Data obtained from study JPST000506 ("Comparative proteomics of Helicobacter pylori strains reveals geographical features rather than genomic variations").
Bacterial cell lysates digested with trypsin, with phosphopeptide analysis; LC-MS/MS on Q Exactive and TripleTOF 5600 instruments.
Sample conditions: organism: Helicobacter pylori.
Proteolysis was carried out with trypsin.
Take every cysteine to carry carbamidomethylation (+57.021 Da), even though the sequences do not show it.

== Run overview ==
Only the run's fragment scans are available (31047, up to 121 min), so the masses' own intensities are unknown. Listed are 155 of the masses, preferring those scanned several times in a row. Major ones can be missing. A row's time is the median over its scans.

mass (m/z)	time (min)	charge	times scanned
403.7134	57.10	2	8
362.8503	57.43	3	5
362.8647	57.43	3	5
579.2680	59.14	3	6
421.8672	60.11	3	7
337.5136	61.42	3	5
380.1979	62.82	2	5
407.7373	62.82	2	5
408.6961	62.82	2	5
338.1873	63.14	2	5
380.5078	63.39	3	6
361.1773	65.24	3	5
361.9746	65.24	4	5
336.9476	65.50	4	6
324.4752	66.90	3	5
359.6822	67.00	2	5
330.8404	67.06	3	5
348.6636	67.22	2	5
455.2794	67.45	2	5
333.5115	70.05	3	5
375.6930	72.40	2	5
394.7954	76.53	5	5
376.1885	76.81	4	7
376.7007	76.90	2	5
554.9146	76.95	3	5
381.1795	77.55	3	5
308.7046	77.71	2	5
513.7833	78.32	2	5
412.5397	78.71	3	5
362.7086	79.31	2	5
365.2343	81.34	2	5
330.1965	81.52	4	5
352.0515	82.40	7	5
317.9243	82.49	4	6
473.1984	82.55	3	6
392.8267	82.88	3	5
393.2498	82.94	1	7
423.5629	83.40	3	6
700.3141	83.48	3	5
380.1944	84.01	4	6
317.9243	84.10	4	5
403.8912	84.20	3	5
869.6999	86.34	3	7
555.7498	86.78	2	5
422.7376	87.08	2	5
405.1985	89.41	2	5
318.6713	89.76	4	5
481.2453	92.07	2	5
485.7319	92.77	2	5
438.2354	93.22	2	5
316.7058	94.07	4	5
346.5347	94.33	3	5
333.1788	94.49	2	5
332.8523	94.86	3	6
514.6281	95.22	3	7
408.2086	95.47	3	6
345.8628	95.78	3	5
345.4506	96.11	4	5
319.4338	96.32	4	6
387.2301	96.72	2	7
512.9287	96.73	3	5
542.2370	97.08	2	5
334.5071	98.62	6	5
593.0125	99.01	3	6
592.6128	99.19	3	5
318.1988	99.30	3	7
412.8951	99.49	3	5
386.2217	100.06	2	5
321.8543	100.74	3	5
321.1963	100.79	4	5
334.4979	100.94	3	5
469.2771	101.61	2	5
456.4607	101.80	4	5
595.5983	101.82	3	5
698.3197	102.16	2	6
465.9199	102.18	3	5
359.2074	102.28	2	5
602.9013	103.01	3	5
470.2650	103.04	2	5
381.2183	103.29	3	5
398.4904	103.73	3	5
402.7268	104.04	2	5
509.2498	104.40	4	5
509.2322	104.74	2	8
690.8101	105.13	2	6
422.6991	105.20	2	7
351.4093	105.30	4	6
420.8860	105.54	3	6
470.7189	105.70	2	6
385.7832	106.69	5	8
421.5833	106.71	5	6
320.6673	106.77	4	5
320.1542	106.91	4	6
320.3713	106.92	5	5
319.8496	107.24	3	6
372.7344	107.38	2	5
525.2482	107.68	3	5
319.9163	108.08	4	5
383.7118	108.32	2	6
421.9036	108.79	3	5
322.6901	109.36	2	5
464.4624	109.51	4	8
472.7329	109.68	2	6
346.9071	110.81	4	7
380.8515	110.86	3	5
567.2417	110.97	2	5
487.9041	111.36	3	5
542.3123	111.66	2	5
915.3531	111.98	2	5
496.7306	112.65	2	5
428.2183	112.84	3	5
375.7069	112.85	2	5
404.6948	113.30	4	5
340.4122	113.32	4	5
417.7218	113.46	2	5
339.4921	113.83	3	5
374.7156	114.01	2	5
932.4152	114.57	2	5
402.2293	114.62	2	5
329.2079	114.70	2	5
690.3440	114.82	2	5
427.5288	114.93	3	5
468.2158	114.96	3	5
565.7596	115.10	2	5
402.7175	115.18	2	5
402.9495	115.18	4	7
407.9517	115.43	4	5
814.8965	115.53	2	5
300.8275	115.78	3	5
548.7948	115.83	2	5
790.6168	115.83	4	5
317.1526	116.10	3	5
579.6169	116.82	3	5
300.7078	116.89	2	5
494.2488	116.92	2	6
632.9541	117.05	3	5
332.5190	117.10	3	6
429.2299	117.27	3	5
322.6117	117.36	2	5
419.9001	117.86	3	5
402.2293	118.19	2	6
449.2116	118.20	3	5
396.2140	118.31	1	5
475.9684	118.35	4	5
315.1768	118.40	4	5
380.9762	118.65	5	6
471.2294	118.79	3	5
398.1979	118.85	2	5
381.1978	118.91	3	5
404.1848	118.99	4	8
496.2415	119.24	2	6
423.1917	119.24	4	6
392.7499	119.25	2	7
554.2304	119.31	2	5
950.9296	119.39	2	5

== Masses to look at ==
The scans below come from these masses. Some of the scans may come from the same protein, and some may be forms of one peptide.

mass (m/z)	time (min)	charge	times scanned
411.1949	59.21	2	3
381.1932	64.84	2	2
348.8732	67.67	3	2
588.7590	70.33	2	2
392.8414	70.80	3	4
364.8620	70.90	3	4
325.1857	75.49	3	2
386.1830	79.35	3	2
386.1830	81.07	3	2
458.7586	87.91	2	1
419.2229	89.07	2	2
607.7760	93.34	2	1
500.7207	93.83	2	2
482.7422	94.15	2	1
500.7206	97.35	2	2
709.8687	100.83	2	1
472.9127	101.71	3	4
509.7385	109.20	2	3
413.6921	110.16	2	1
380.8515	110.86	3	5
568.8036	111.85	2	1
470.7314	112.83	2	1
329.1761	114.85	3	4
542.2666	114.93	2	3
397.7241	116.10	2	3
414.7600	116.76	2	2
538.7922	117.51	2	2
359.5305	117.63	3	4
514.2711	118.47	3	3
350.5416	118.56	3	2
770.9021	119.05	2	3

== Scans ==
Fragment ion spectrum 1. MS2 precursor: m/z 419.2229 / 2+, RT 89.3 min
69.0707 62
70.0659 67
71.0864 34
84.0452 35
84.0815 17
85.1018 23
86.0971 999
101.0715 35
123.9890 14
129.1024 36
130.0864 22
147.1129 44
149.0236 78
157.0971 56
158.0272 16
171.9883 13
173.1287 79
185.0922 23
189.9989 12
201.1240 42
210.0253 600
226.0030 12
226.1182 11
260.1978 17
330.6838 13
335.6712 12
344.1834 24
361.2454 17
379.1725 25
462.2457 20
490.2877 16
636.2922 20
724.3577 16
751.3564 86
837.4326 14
Peptide call: ISM[+15.9949]ETLK 99%
Peak labels: 147.1129 y1 | 260.1978 y2 | 361.2454 y3 | 490.2877 y4 | 724.3577 y6 | 201.1240 b2 | 129.1024 y1-H2O | 130.0864 y1-NH3 | 173.1287 a2 | 344.1834 ETL internal | 84.0452 immonium E-H2O | 84.0815 immonium K-NH3 | 86.0971 immonium L/I

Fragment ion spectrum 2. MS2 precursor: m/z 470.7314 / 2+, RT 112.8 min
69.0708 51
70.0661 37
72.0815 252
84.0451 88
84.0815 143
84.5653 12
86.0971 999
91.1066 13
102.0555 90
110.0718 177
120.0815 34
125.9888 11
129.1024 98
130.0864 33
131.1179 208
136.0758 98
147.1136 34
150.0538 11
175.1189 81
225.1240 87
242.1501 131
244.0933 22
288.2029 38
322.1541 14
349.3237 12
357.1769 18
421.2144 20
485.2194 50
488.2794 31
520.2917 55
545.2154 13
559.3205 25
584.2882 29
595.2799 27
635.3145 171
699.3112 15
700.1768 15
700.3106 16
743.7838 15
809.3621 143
Peptide call: IQDVYM[+15.9949]R 99%
Peak labels: 175.1189 y1 | 322.1541 y2 | 485.2194 y3 | 584.2882 y4 | 699.3112 y5 | 242.1501 b2 | 357.1769 b3 | 520.2917 y4-CH4SO | 635.3145 y5-CH4SO | 809.3621 y6-H2O | 225.1240 b2-NH3 | 244.0933 QD internal | 72.0815 immonium V | 84.0451 immonium Q-NH3 | 86.0971 immonium L/I | 136.0758 immonium Y

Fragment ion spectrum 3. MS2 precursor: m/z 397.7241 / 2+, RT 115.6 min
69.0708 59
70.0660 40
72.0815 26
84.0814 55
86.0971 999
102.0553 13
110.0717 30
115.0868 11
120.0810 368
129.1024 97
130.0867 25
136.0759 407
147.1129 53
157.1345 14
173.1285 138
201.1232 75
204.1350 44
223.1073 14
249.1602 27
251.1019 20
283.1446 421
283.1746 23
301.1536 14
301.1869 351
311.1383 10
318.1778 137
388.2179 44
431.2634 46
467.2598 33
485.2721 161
Peptide call: ISYINGK 98%
Peak labels: 147.1129 y1 | 204.1350 y2 | 318.1778 y3 | 431.2634 y4 | 201.1232 b2 | 129.1024 y1-H2O | 130.0867 y1-NH3 | 301.1536 y3-NH3 | 173.1285 a2 | 223.1073 SY-CO internal | 251.1019 SY internal | 84.0814 immonium K-NH3 | 86.0971 immonium L/I | 136.0759 immonium Y

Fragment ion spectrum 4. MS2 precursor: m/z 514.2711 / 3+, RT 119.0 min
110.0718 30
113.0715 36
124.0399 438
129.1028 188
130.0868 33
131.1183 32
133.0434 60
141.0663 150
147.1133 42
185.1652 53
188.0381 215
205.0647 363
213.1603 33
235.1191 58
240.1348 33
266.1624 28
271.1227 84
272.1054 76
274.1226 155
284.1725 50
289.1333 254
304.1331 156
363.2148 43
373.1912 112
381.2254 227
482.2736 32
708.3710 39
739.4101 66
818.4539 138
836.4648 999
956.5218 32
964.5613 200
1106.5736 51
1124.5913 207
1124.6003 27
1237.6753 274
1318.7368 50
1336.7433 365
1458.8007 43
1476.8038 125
Peptide call: GM[+15.9949]VLCKPGSITPHK 99%
Peak labels: 147.1133 y1 | 284.1725 y2 | 381.2254 y3 | 482.2736 y4 | 739.4101 y7 | 836.4648 y8 | 964.5613 y9 | 1124.5913 y10 | 1237.6753 y11 | 1336.7433 y12 | 205.0647 b2 | 304.1331 b3 | 129.1028 y1-H2O | 130.0868 y1-NH3 | 266.1624 y2-H2O | 363.2148 y3-H2O | 818.4539 y8-H2O | 1106.5736 y10-H2O | 1318.7368 y12-H2O | 141.0663 b2-CH4SO | 240.1348 b3-CH4SO | 185.1652 VL-CO internal | 213.1603 VL internal | 235.1191 PH internal | 274.1226 LC internal | 289.1333 CK internal | 373.1912 VLC internal | 110.0718 immonium H | 133.0434 immonium C(cam)

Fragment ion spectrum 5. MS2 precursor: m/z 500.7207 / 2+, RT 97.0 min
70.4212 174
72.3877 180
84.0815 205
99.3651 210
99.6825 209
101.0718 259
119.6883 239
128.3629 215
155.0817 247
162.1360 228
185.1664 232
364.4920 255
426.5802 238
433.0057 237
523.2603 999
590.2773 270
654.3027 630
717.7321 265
Peptide call: GAAM[+15.9949]MAYNR 90%
Peak labels: 523.2603 y4 | 654.3027 y5 | 101.0718 a2

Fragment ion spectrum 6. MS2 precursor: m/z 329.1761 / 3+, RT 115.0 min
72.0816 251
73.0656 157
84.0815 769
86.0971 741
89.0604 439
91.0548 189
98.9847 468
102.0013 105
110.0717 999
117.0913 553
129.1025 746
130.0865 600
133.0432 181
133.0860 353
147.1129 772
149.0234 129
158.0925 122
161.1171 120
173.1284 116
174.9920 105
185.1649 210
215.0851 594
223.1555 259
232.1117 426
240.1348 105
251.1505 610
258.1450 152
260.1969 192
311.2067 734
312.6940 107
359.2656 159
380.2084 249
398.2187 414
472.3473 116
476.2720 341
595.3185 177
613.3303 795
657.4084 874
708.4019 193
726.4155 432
Peptide call: CVIHSLEK 99%
Peak labels: 147.1129 y1 | 476.2720 y4 | 613.3303 y5 | 726.4155 y6 | 129.1025 y1-H2O | 130.0865 y1-NH3 | 258.1450 y2-H2O | 595.3185 y5-H2O | 708.4019 y6-H2O | 133.0432 a1 | 232.1117 a2 | 223.1555 IH-CO internal | 251.1505 IH internal | 72.0816 immonium V | 84.0815 immonium K-NH3 | 86.0971 immonium L/I | 110.0717 immonium H

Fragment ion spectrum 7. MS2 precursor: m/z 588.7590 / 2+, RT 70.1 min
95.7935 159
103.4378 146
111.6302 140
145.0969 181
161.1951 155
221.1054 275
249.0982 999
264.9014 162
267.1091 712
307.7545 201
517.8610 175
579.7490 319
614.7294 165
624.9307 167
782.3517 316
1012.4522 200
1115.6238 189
Peptide call: EHQEQFCAK 90%
Peak labels: 782.3517 y6 | 267.1091 b2 | 249.0982 b2-H2O | 579.7490 precursor-H2O++

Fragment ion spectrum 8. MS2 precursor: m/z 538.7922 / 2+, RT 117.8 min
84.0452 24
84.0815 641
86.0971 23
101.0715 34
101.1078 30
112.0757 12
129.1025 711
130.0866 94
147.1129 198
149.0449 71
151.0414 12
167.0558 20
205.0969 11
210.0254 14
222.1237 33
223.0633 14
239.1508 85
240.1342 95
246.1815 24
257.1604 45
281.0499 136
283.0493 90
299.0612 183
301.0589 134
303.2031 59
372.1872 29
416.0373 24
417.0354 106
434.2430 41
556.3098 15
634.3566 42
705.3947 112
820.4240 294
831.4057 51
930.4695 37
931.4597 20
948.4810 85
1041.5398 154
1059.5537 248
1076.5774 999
Peptide call: KQDALSMGVK 99%
Peak labels: 147.1129 y1 | 246.1815 y2 | 303.2031 y3 | 434.2430 y4 | 634.3566 y6 | 705.3947 y7 | 820.4240 y8 | 948.4810 y9 | 257.1604 b2 | 372.1872 b3 | 556.3098 b5 | 831.4057 b8 | 930.4695 b9 | 129.1025 y1-H2O | 130.0866 y1-NH3 | 931.4597 y9-NH3 | 239.1508 b2-H2O | 240.1342 b2-NH3 | 101.1078 a1 | 1076.5774 precursor | 84.0452 immonium Q-NH3 | 84.0815 immonium K-NH3 | 86.0971 immonium L/I | 101.0715 immonium Q

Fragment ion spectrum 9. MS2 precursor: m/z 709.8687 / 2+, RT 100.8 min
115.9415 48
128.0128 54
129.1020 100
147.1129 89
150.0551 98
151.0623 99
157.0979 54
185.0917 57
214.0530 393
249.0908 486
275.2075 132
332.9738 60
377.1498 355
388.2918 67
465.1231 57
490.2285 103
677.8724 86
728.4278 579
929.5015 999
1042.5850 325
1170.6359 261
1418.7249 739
Peptide call: TM[+15.9949]QLSNPNEIKK 99%
Peak labels: 147.1129 y1 | 275.2075 y2 | 388.2918 y3 | 728.4278 y6 | 929.5015 y8 | 1042.5850 y9 | 1170.6359 y10 | 249.0908 b2 | 377.1498 b3 | 490.2285 b4 | 129.1020 y1-H2O | 185.0917 b2-CH4SO | 677.8724 precursor-CH4SO++ | 1418.7249 precursor

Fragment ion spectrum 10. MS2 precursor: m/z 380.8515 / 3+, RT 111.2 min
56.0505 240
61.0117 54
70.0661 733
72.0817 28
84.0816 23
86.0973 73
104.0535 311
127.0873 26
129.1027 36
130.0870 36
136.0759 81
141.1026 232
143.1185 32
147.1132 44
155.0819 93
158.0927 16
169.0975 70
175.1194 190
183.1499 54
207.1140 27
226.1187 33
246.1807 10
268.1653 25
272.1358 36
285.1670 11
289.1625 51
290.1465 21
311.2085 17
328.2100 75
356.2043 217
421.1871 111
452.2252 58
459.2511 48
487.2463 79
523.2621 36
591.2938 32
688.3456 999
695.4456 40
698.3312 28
Peptide call: RGAAMMAYNR 99%
Peak labels: 175.1194 y1 | 289.1625 y2 | 452.2252 y3 | 523.2621 y4 | 285.1670 b3 | 356.2043 b4 | 487.2463 b5 | 158.0927 y1-NH3 | 272.1358 y2-NH3 | 328.2100 a4 | 459.2511 a5 | 104.0535 immonium M | 136.0759 immonium Y
Likely co-fragmented peptide: APGIMDR [z=2] - 169.0975 b2 | 226.1187 b3 | 290.1465 y2 | 421.1871 y3 | 591.2938 y5 | 688.3456 y6

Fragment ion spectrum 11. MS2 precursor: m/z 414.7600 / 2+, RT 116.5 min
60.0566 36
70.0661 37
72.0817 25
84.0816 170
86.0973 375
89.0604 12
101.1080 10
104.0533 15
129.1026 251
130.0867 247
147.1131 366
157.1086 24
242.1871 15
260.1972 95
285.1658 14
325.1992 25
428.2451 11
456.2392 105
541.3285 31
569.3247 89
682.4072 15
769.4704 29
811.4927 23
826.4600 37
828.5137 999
Peptide call: RPAMLLK 98%
Peak labels: 147.1131 y1 | 260.1972 y2 | 325.1992 b3 | 456.2392 b4 | 569.3247 b5 | 285.1658 b5++ | 682.4072 b6 | 129.1026 y1-H2O | 130.0867 y1-NH3 | 242.1871 y2-H2O | 428.2451 a4 | 541.3285 a5 | 828.5137 precursor | 70.0661 immonium P | 84.0816 immonium K-NH3 | 86.0973 immonium L/I | 101.1080 immonium K | 104.0533 immonium M

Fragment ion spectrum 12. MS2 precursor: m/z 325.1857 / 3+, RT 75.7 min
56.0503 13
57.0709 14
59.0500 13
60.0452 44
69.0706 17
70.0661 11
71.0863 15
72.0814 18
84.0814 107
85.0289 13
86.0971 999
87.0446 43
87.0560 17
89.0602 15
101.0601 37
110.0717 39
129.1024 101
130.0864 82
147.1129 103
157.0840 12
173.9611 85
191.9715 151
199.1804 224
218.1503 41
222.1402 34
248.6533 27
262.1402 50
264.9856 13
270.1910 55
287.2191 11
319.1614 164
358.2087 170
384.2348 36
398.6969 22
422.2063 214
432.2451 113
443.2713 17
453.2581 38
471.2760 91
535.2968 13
Peptide call: RLNSALGDK 99%
Peak labels: 147.1129 y1 | 262.1402 y2 | 319.1614 y3 | 432.2451 y4 | 270.1910 b2 | 384.2348 b3 | 129.1024 y1-H2O | 130.0864 y1-NH3 | 453.2581 b4-H2O | 60.0452 immonium S | 84.0814 immonium K-NH3 | 86.0971 immonium L/I | 87.0560 immonium N

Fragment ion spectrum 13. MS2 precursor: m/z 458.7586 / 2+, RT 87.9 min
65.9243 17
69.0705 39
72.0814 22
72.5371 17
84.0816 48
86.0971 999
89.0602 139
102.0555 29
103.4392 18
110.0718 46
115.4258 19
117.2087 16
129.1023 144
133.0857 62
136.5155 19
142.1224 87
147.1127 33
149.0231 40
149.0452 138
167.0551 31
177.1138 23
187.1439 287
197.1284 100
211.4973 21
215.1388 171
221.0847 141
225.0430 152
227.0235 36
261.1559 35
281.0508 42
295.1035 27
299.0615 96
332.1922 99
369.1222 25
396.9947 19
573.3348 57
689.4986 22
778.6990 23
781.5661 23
Peptide call: ITELQANK 98%
Peak labels: 147.1127 y1 | 261.1559 y2 | 332.1922 y3 | 573.3348 y5 | 215.1388 b2 | 129.1023 y1-H2O | 197.1284 b2-H2O | 187.1439 a2 | 84.0816 immonium K-NH3 | 86.0971 immonium L/I | 102.0555 immonium E

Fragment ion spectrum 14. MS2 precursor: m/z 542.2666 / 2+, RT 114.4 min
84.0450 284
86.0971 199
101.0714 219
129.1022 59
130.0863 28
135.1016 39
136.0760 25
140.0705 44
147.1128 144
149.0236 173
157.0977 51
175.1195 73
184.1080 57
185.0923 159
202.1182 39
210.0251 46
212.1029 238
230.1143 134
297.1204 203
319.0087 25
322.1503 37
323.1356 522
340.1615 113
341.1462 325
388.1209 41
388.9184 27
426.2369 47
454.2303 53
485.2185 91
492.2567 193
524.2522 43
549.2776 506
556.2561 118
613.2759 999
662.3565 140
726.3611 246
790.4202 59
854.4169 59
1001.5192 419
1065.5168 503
Peptide call: QTQIGAYM[+15.9949]R 99%
Peak labels: 175.1195 y1 | 322.1503 y2 | 485.2185 y3 | 556.2561 y4 | 613.2759 y5 | 726.3611 y6 | 854.4169 y7 | 230.1143 b2 | 492.2567 y4-CH4SO | 549.2776 y5-CH4SO | 790.4202 y7-CH4SO | 212.1029 b2-H2O | 340.1615 b3-H2O | 341.1462 b3-NH3 | 454.2303 b4-NH3 | 101.0714 a1 | 202.1182 a2 | 84.0450 immonium Q-NH3 | 86.0971 immonium L/I | 136.0760 immonium Y

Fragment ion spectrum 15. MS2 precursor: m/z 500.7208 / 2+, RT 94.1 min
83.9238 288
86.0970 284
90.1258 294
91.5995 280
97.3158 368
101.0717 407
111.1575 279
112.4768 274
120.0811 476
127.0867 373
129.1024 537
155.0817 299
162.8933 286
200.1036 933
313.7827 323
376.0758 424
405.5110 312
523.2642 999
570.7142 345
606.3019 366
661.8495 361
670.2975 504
Peptide call: GAAMM[+15.9949]AYNR 90%
Peak labels: 523.2642 y4 | 670.2975 y5 | 200.1036 b3 | 606.3019 y5-CH4SO | 101.0717 a2

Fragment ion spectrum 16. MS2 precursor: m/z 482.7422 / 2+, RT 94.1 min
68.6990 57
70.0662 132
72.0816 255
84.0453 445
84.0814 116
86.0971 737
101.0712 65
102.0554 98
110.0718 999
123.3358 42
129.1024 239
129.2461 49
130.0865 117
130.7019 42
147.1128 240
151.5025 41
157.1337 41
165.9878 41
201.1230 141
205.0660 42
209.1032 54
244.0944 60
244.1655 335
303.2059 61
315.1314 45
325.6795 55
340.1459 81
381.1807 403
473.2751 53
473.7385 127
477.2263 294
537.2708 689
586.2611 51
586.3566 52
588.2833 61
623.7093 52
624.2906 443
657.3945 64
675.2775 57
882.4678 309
Peptide call: QDALSM[+15.9949]GVK 99%
Peak labels: 147.1128 y1 | 303.2059 y3 | 537.2708 y5 | 325.6795 y6++ | 244.0944 b2 | 315.1314 b3 | 129.1024 y1-H2O | 130.0865 y1-NH3 | 473.2751 y5-CH4SO | 586.3566 y6-CH4SO | 657.3945 y7-CH4SO | 101.0712 a1 | 473.7385 precursor-H2O++ | 72.0816 immonium V | 84.0453 immonium Q-NH3 | 84.0814 immonium K-NH3 | 86.0971 immonium L/I

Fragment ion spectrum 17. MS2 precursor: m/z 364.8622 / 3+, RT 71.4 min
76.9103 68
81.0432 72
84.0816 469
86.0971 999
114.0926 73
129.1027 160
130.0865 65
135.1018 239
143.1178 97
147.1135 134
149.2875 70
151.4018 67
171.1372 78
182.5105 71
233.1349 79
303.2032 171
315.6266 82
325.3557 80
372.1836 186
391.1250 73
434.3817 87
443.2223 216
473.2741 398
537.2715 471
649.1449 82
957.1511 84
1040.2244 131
Against scan 8, the neutral mass is about 15.99 Da heavier. Shared peaks include that scan's b3, y1 and y3.
Peptide call: KQDALSM[+15.9949]GVK 99%
Peak labels: 147.1135 y1 | 303.2032 y3 | 537.2715 y5 | 372.1836 b3 | 443.2223 b4 | 129.1027 y1-H2O | 130.0865 y1-NH3 | 473.2741 y5-CH4SO | 84.0816 immonium K-NH3 | 86.0971 immonium L/I

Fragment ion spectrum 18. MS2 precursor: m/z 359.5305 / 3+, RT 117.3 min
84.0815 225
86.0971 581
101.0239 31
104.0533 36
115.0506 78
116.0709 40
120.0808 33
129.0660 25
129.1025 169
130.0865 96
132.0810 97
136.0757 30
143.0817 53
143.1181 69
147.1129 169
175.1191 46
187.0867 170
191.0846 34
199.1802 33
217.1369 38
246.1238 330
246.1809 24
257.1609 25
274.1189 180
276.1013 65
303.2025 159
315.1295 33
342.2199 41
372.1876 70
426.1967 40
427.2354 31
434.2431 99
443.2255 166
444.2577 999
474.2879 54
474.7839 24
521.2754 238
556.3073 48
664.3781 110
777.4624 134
Same neutral mass as scan 8, at another charge and at about the same time. Shared peaks include scan 8's b2, b3, b5, y1, y2, y3 and y4.
Peptide call: KQDALSMGVK 99%
Peak labels: 147.1129 y1 | 246.1809 y2 | 303.2025 y3 | 434.2431 y4 | 521.2754 y5 | 257.1609 b2 | 372.1876 b3 | 443.2255 b4 | 556.3073 b5 | 129.1025 y1-H2O | 130.0865 y1-NH3 | 120.0808 b2-H2O++ | 426.1967 b4-NH3 | 276.1013 SMG internal | 315.1295 QDA internal | 84.0815 immonium K-NH3 | 86.0971 immonium L/I | 104.0533 immonium M

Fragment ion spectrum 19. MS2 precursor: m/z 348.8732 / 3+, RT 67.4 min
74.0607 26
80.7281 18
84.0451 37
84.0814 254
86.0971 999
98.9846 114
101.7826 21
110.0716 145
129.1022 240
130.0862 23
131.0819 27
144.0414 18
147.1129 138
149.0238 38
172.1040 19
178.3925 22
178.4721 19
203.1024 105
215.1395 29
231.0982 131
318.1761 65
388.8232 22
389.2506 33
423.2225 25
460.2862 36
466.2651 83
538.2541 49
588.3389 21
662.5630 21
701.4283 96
Against scan 13, this peptide measures about 128.10 Da heavier. The peaks in common include scan 13's b2 and y1. Moved by the same mass: that scan's y2 to 389.2506 (y3 here), y3 to 460.2862 (y4 here), y5 to 701.4283 (y6 here).
Peptide call: ITELQANKK 99%
Peak labels: 147.1129 y1 | 74.0607 y1++ | 389.2506 y3 | 460.2862 y4 | 588.3389 y5 | 701.4283 y6 | 466.2651 y8++ | 215.1395 b2 | 129.1022 y1-H2O | 130.0862 y1-NH3 | 203.1024 TE-CO internal | 231.0982 TE internal | 84.0451 immonium E-H2O | 84.0814 immonium K-NH3 | 86.0971 immonium L/I

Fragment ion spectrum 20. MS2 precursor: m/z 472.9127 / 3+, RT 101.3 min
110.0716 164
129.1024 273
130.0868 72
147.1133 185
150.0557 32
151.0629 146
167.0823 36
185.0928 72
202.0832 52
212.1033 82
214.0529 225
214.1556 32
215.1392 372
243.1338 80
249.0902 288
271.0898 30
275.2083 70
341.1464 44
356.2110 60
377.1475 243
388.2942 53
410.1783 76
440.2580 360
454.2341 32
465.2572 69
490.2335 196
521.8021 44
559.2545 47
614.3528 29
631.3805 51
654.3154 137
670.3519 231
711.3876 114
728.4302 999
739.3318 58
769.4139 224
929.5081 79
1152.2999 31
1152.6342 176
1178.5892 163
Peptide call: N[+0.9840]MQLSNPNEIKK 50% / NMQLSNPNEIKK as its M+1 isotope 30% / NMQ[+0.9840]LSNPNEIKK 5%
Peak labels, taking the likeliest candidate: 147.1133 y1 | 275.2083 y2 | 388.2942 y3 | 631.3805 y5 | 728.4302 y6 | 929.5081 y8 | 465.2572 y8++ | 521.8021 y9++ | 129.1024 y1-H2O | 130.0868 y1-NH3 | 614.3528 y5-NH3 | 356.2110 y6-NH3++ | 1152.6342 y10-H2O | 341.1464 PNE internal | 454.2341 PNEI internal

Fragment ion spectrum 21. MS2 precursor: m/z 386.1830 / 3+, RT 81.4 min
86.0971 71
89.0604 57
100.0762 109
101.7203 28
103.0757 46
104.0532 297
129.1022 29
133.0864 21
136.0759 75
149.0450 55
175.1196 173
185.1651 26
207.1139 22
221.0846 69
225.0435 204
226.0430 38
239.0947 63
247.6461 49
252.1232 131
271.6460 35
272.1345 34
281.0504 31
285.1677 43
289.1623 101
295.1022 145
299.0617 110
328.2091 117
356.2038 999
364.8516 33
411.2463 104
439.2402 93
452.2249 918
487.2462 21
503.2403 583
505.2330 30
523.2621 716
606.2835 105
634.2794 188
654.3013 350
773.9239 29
Relative to scan 10, this peptide measures about 15.99 Da heavier. Recurring here: that scan's b3, b4, y1, y2, y3 and y4. Shifted by that mass: that scan's b5 to 503.2403.
Peptide call: RGAAM[+15.9949]MAYNR 99%
Peak labels: 175.1196 y1 | 289.1623 y2 | 452.2249 y3 | 523.2621 y4 | 654.3013 y5 | 285.1677 b3 | 356.2038 b4 | 503.2403 b5 | 252.1232 b5++ | 634.2794 b6 | 272.1345 y2-NH3 | 439.2402 b5-CH4SO | 328.2091 a4 | 606.2835 a6 | 364.8516 precursor-CH4SO+++ | 104.0532 immonium M | 136.0759 immonium Y

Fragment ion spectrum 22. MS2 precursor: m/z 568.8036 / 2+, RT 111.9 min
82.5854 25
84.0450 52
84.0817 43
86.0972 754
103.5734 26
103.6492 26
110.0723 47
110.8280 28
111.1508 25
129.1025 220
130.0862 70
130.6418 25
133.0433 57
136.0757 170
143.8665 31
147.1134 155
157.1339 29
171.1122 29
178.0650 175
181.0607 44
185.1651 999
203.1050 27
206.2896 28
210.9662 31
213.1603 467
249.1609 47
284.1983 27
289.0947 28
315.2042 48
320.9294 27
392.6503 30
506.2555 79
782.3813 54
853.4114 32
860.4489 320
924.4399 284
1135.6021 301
Peptide call: IVASM[+15.9949]LSTGNK 90%
Peak labels: 147.1134 y1 | 506.2555 y5 | 853.4114 y8 | 924.4399 y9 | 213.1603 b2 | 284.1983 b3 | 129.1025 y1-H2O | 130.0862 y1-NH3 | 860.4489 y9-CH4SO | 185.1651 a2 | 171.1122 VA internal | 84.0817 immonium K-NH3 | 86.0972 immonium L/I

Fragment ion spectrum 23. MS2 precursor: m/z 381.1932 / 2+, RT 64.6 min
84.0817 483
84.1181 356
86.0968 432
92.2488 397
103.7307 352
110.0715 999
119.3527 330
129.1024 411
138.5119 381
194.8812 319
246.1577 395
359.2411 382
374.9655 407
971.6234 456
Peptide call: EADSLAR 90%
Peak labels: 246.1577 y2 | 359.2411 y3 | 86.0968 immonium L/I

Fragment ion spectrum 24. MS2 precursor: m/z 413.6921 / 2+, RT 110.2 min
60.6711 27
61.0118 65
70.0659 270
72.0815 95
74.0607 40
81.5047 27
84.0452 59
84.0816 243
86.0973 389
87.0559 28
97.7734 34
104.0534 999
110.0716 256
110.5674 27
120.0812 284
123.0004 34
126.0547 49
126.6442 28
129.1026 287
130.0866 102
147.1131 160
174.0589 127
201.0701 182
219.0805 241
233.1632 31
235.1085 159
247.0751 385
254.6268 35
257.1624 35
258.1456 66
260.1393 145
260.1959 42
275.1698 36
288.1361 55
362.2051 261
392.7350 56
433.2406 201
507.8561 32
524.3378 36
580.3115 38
Peptide call: MDFASQK 99%
Peak labels: 147.1131 y1 | 275.1698 y2 | 362.2051 y3 | 433.2406 y4 | 580.3115 y5 | 247.0751 b2 | 129.1026 y1-H2O | 130.0866 y1-NH3 | 257.1624 y2-H2O | 258.1456 y2-NH3 | 219.0805 a2 | 84.0452 immonium Q-NH3 | 84.0816 immonium K-NH3 | 104.0534 immonium M | 120.0812 immonium F

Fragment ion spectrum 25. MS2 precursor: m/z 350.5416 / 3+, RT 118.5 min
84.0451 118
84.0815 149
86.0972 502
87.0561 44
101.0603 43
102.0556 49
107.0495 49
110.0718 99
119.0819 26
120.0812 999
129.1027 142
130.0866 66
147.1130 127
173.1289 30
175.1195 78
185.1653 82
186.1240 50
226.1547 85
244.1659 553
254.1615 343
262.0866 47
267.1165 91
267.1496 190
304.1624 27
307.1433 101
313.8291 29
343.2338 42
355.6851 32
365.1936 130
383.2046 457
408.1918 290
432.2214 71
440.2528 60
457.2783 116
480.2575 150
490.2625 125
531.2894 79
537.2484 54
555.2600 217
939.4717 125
Peptide call: RPEPLNVPK 99%
Peak labels: 147.1130 y1 | 244.1659 y2 | 343.2338 y3 | 457.2783 y4 | 254.1615 b2 | 383.2046 b3 | 480.2575 b4 | 129.1027 y1-H2O | 130.0866 y1-NH3 | 226.1547 y2-H2O | 440.2528 y4-NH3 | 365.1936 b3-H2O | 84.0451 immonium E-H2O | 84.0815 immonium K-NH3 | 86.0972 immonium L/I | 87.0561 immonium N | 102.0556 immonium E

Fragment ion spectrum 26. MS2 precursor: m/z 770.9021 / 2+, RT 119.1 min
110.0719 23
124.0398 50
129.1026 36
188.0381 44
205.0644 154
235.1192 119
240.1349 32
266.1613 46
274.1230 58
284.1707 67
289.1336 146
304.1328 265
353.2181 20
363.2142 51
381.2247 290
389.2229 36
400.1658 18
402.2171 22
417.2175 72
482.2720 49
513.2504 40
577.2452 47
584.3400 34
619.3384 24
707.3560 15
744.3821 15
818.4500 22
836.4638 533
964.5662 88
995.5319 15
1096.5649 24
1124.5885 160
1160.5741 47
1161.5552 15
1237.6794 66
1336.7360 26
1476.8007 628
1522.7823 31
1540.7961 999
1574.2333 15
Same neutral mass as scan 4, in a different charge state and at about the same time. Recurring here: scan 4's y2, y3, y4, y8, y9, y10, y11 and y12.
Peptide call: GM[+15.9949]VLCKPGSITPHK 99%
Peak labels: 284.1707 y2 | 381.2247 y3 | 482.2720 y4 | 836.4638 y8 | 964.5662 y9 | 1124.5885 y10 | 1237.6794 y11 | 619.3384 y11++ | 1336.7360 y12 | 205.0644 b2 | 304.1328 b3 | 417.2175 b4 | 577.2452 b5 | 1160.5741 b11 | 129.1026 y1-H2O | 266.1613 y2-H2O | 363.2142 y3-H2O | 818.4500 y8-H2O | 240.1349 b3-CH4SO | 353.2181 b4-CH4SO | 513.2504 b5-CH4SO | 995.5319 b10-CH4SO | 389.2229 a4 | 1540.7961 precursor | 235.1192 PH internal | 274.1230 LC internal | 289.1336 CK internal | 402.2171 LCK internal | 110.0719 immonium H

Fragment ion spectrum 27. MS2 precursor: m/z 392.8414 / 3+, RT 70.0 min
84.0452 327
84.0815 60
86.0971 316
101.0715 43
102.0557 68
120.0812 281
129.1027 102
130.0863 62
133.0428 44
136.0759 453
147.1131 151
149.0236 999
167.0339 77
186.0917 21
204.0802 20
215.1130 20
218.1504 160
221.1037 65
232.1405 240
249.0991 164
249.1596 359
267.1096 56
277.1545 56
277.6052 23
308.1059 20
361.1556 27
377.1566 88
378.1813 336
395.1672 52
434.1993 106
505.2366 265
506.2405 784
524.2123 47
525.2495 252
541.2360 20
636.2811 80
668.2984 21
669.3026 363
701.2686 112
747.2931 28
Peptide call: EHQEQFCAK 99%
Peak labels: 147.1131 y1 | 218.1504 y2 | 378.1813 y3 | 525.2495 y4 | 267.1096 b2 | 395.1672 b3 | 524.2123 b4 | 129.1027 y1-H2O | 130.0863 y1-NH3 | 361.1556 y3-NH3 | 636.2811 y5-NH3 | 249.0991 b2-H2O | 377.1566 b3-H2O | 102.0557 a1 | 84.0452 immonium E-H2O | 84.0815 immonium K-NH3 | 101.0715 immonium Q | 120.0812 immonium F | 133.0428 immonium C(cam)

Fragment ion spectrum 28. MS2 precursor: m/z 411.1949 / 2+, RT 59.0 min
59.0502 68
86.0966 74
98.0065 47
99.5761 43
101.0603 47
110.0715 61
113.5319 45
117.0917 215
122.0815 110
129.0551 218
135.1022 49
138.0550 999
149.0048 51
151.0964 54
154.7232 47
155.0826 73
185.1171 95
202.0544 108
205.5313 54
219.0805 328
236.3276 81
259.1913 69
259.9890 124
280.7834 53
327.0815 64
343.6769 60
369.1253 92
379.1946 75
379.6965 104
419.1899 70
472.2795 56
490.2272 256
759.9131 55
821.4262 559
Peptide call: AM[+15.9949]IAERD 98%
Peak labels: 419.1899 y3 | 490.2272 y4 | 219.0805 b2 | 155.0826 b2-CH4SO | 379.1946 precursor-CH4SO++ | 86.0966 immonium L/I

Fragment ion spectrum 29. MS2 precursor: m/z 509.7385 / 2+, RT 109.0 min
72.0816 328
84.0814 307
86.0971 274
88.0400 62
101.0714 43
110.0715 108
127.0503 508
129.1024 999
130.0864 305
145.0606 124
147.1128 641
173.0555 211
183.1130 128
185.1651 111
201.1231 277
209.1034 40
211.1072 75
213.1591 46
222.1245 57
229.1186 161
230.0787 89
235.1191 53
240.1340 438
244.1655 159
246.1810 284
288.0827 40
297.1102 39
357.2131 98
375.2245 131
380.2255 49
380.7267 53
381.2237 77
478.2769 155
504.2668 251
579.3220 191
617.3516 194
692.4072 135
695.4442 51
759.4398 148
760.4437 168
Peptide call: GDDNLEEVK 99%
Peak labels: 147.1128 y1 | 246.1810 y2 | 375.2245 y3 | 504.2668 y4 | 617.3516 y5 | 173.0555 b2 | 288.0827 b3 | 129.1024 y1-H2O | 130.0864 y1-NH3 | 357.2131 y3-H2O | 145.0606 a2 | 72.0816 immonium V | 84.0814 immonium K-NH3 | 86.0971 immonium L/I | 88.0400 immonium D
Likely co-fragmented peptide: EVVLTPHPK [z=2] - 229.1186 b2 | 244.1655 y2 | 381.2237 y3 | 478.2769 y4 | 579.3220 y5 | 692.4072 y6

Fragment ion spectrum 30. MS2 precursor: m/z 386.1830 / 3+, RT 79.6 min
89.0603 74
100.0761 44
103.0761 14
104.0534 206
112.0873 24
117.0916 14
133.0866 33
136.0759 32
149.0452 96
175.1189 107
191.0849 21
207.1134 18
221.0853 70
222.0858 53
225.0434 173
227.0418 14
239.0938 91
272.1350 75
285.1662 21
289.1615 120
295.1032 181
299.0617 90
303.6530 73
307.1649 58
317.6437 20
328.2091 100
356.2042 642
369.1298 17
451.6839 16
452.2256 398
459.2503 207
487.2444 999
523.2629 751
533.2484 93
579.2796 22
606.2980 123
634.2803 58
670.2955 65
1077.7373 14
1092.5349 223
The same precursor as scan 21, but 2 min earlier. A modification may sit on another residue here, which would move the fragments between the two sites. The peaks in common include scan 21's b3, b4, b6, y1, y2, y3 and y4.
Peptide call: RGAAMM[+15.9949]AYNR 99%
Peak labels: 175.1189 y1 | 289.1615 y2 | 452.2256 y3 | 523.2629 y4 | 670.2955 y5 | 285.1662 b3 | 356.2042 b4 | 487.2444 b5 | 634.2803 b6 | 317.6437 b6++ | 272.1350 y2-NH3 | 606.2980 y5-CH4SO | 328.2091 a4 | 459.2503 a5 | 104.0534 immonium M | 112.0873 immonium R-NH3 | 136.0759 immonium Y

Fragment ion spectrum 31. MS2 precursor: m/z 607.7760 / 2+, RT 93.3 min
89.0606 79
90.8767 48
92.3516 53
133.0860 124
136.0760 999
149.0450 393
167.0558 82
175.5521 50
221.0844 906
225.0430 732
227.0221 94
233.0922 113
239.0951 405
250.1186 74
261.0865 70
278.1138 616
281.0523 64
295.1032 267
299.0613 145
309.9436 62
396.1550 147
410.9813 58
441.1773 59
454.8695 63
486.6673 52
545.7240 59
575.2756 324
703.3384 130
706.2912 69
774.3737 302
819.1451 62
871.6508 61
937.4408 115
Peptide call: YNYAQANNEK 90%
Peak labels: 575.2756 y5 | 703.3384 y6 | 774.3737 y7 | 937.4408 y8 | 278.1138 b2 | 441.1773 b3 | 261.0865 b2-NH3 | 250.1186 a2 | 136.0760 immonium Y

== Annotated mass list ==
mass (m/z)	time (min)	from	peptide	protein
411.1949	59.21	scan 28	AM[+15.9949]IAERD	fabZ
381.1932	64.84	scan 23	EADSLAR	HP_1037
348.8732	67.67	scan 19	ITELQANKK	a variant or close relative of fabZ
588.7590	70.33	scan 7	EHQEQFCAK	NAD(P)-dependent alcohol dehydrogenase (A0AAE7DUW1)
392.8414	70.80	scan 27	EHQEQFCAK	NAD(P)-dependent alcohol dehydrogenase (A0AAE7DUW1)
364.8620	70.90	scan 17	KQDALSM[+15.9949]GVK	NAD(P)-dependent alcohol dehydrogenase (A0AAE7DUW1)
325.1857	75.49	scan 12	RLNSALGDK	HP_1037
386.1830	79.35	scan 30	RGAAMM[+15.9949]AYNR	porC
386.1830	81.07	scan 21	RGAAM[+15.9949]MAYNR	porC
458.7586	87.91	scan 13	ITELQANK	a variant or close relative of fabZ
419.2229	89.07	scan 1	ISM[+15.9949]ETLK	porC
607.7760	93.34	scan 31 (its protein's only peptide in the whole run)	YNYAQANNEK	Outer membrane beta-barrel protein (A0AB37UYZ6) (rests on one peptide)
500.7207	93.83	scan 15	GAAMM[+15.9949]AYNR	porC
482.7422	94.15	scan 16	QDALSM[+15.9949]GVK	NAD(P)-dependent alcohol dehydrogenase (A0AAE7DUW1)
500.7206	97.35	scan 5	GAAM[+15.9949]MAYNR	porC
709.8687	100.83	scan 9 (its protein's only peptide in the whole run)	TM[+15.9949]QLSNPNEIKK	a variant or close relative of rpmC (rests on one peptide)
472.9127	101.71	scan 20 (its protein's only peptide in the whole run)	N[+0.9840]MQLSNPNEIKK (uncertain)	rpmC (rests on one peptide)
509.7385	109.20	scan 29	GDDNLEEVK	proS
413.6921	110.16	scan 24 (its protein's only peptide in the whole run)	MDFASQK	Outer membrane efflux protein (A0AAD1G2Z6) (rests on one peptide)
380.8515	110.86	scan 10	RGAAMMAYNR	porC
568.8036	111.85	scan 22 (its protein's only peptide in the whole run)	IVASM[+15.9949]LSTGNK	KpsF/GutQ family sugar-phosphate isomerase (A0AAE7PK64) (rests on one peptide)
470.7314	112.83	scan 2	IQDVYM[+15.9949]R	bamA
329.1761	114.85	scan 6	CVIHSLEK	pheT
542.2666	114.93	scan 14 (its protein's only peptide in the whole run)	QTQIGAYM[+15.9949]R	Tellurite resistance TerB family protein (A0ABD7CCJ5) (rests on one peptide)
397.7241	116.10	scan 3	ISYINGK	gltA
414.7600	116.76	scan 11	RPAMLLK	pheT
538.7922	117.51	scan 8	KQDALSMGVK	NAD(P)-dependent alcohol dehydrogenase (A0AAE7DUW1)
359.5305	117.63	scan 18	KQDALSMGVK	NAD(P)-dependent alcohol dehydrogenase (A0AAE7DUW1)
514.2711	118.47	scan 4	GM[+15.9949]VLCKPGSITPHK	tuf
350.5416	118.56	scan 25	RPEPLNVPK	proS
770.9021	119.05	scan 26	GM[+15.9949]VLCKPGSITPHK	tuf

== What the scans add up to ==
- Scans 1, 5, 10, 15, 21 and 30: 3 peptides of Pyruvate ferredoxin oxidoreductase (porC, A0AB36S2Q1). These scans cover residues 43-52 and 124-130 of its 186 residues.
- Scans 6 and 11: 2 peptides of Phenylalanine--tRNA ligase beta subunit (pheT, A0A7K1P1N4). These scans cover residues 664-670 and 729-736 of its 764 residues.
- Scans 7, 8, 16, 17, 18 and 27: 3 peptides of NAD(P)-dependent alcohol dehydrogenase (HK440_06145, A0AAE7DUW1). These scans cover residues 103-111 and 213-222 of its 348 residues.
- Scans 9 and 20: 2 peptides of Large ribosomal subunit protein uL29 (rpmC, Q9ZJS1) or of its close relatives.
- Scans 12 and 23: 2 peptides of Aminopeptidase HP_1037 (HP_1037, O25681). These scans cover residues 99-107 and 277-283 of its 357 residues.
- Scans 13, 19 and 28: 3 peptides of 3-hydroxyacyl-[acyl-carrier-protein] dehydratase FabZ (fabZ, O25928) or of its close relatives.
- Scans 25 and 29: 2 peptides of Proline--tRNA ligase (proS, P56124). These scans cover residues 241-249 and 300-308 of its 577 residues.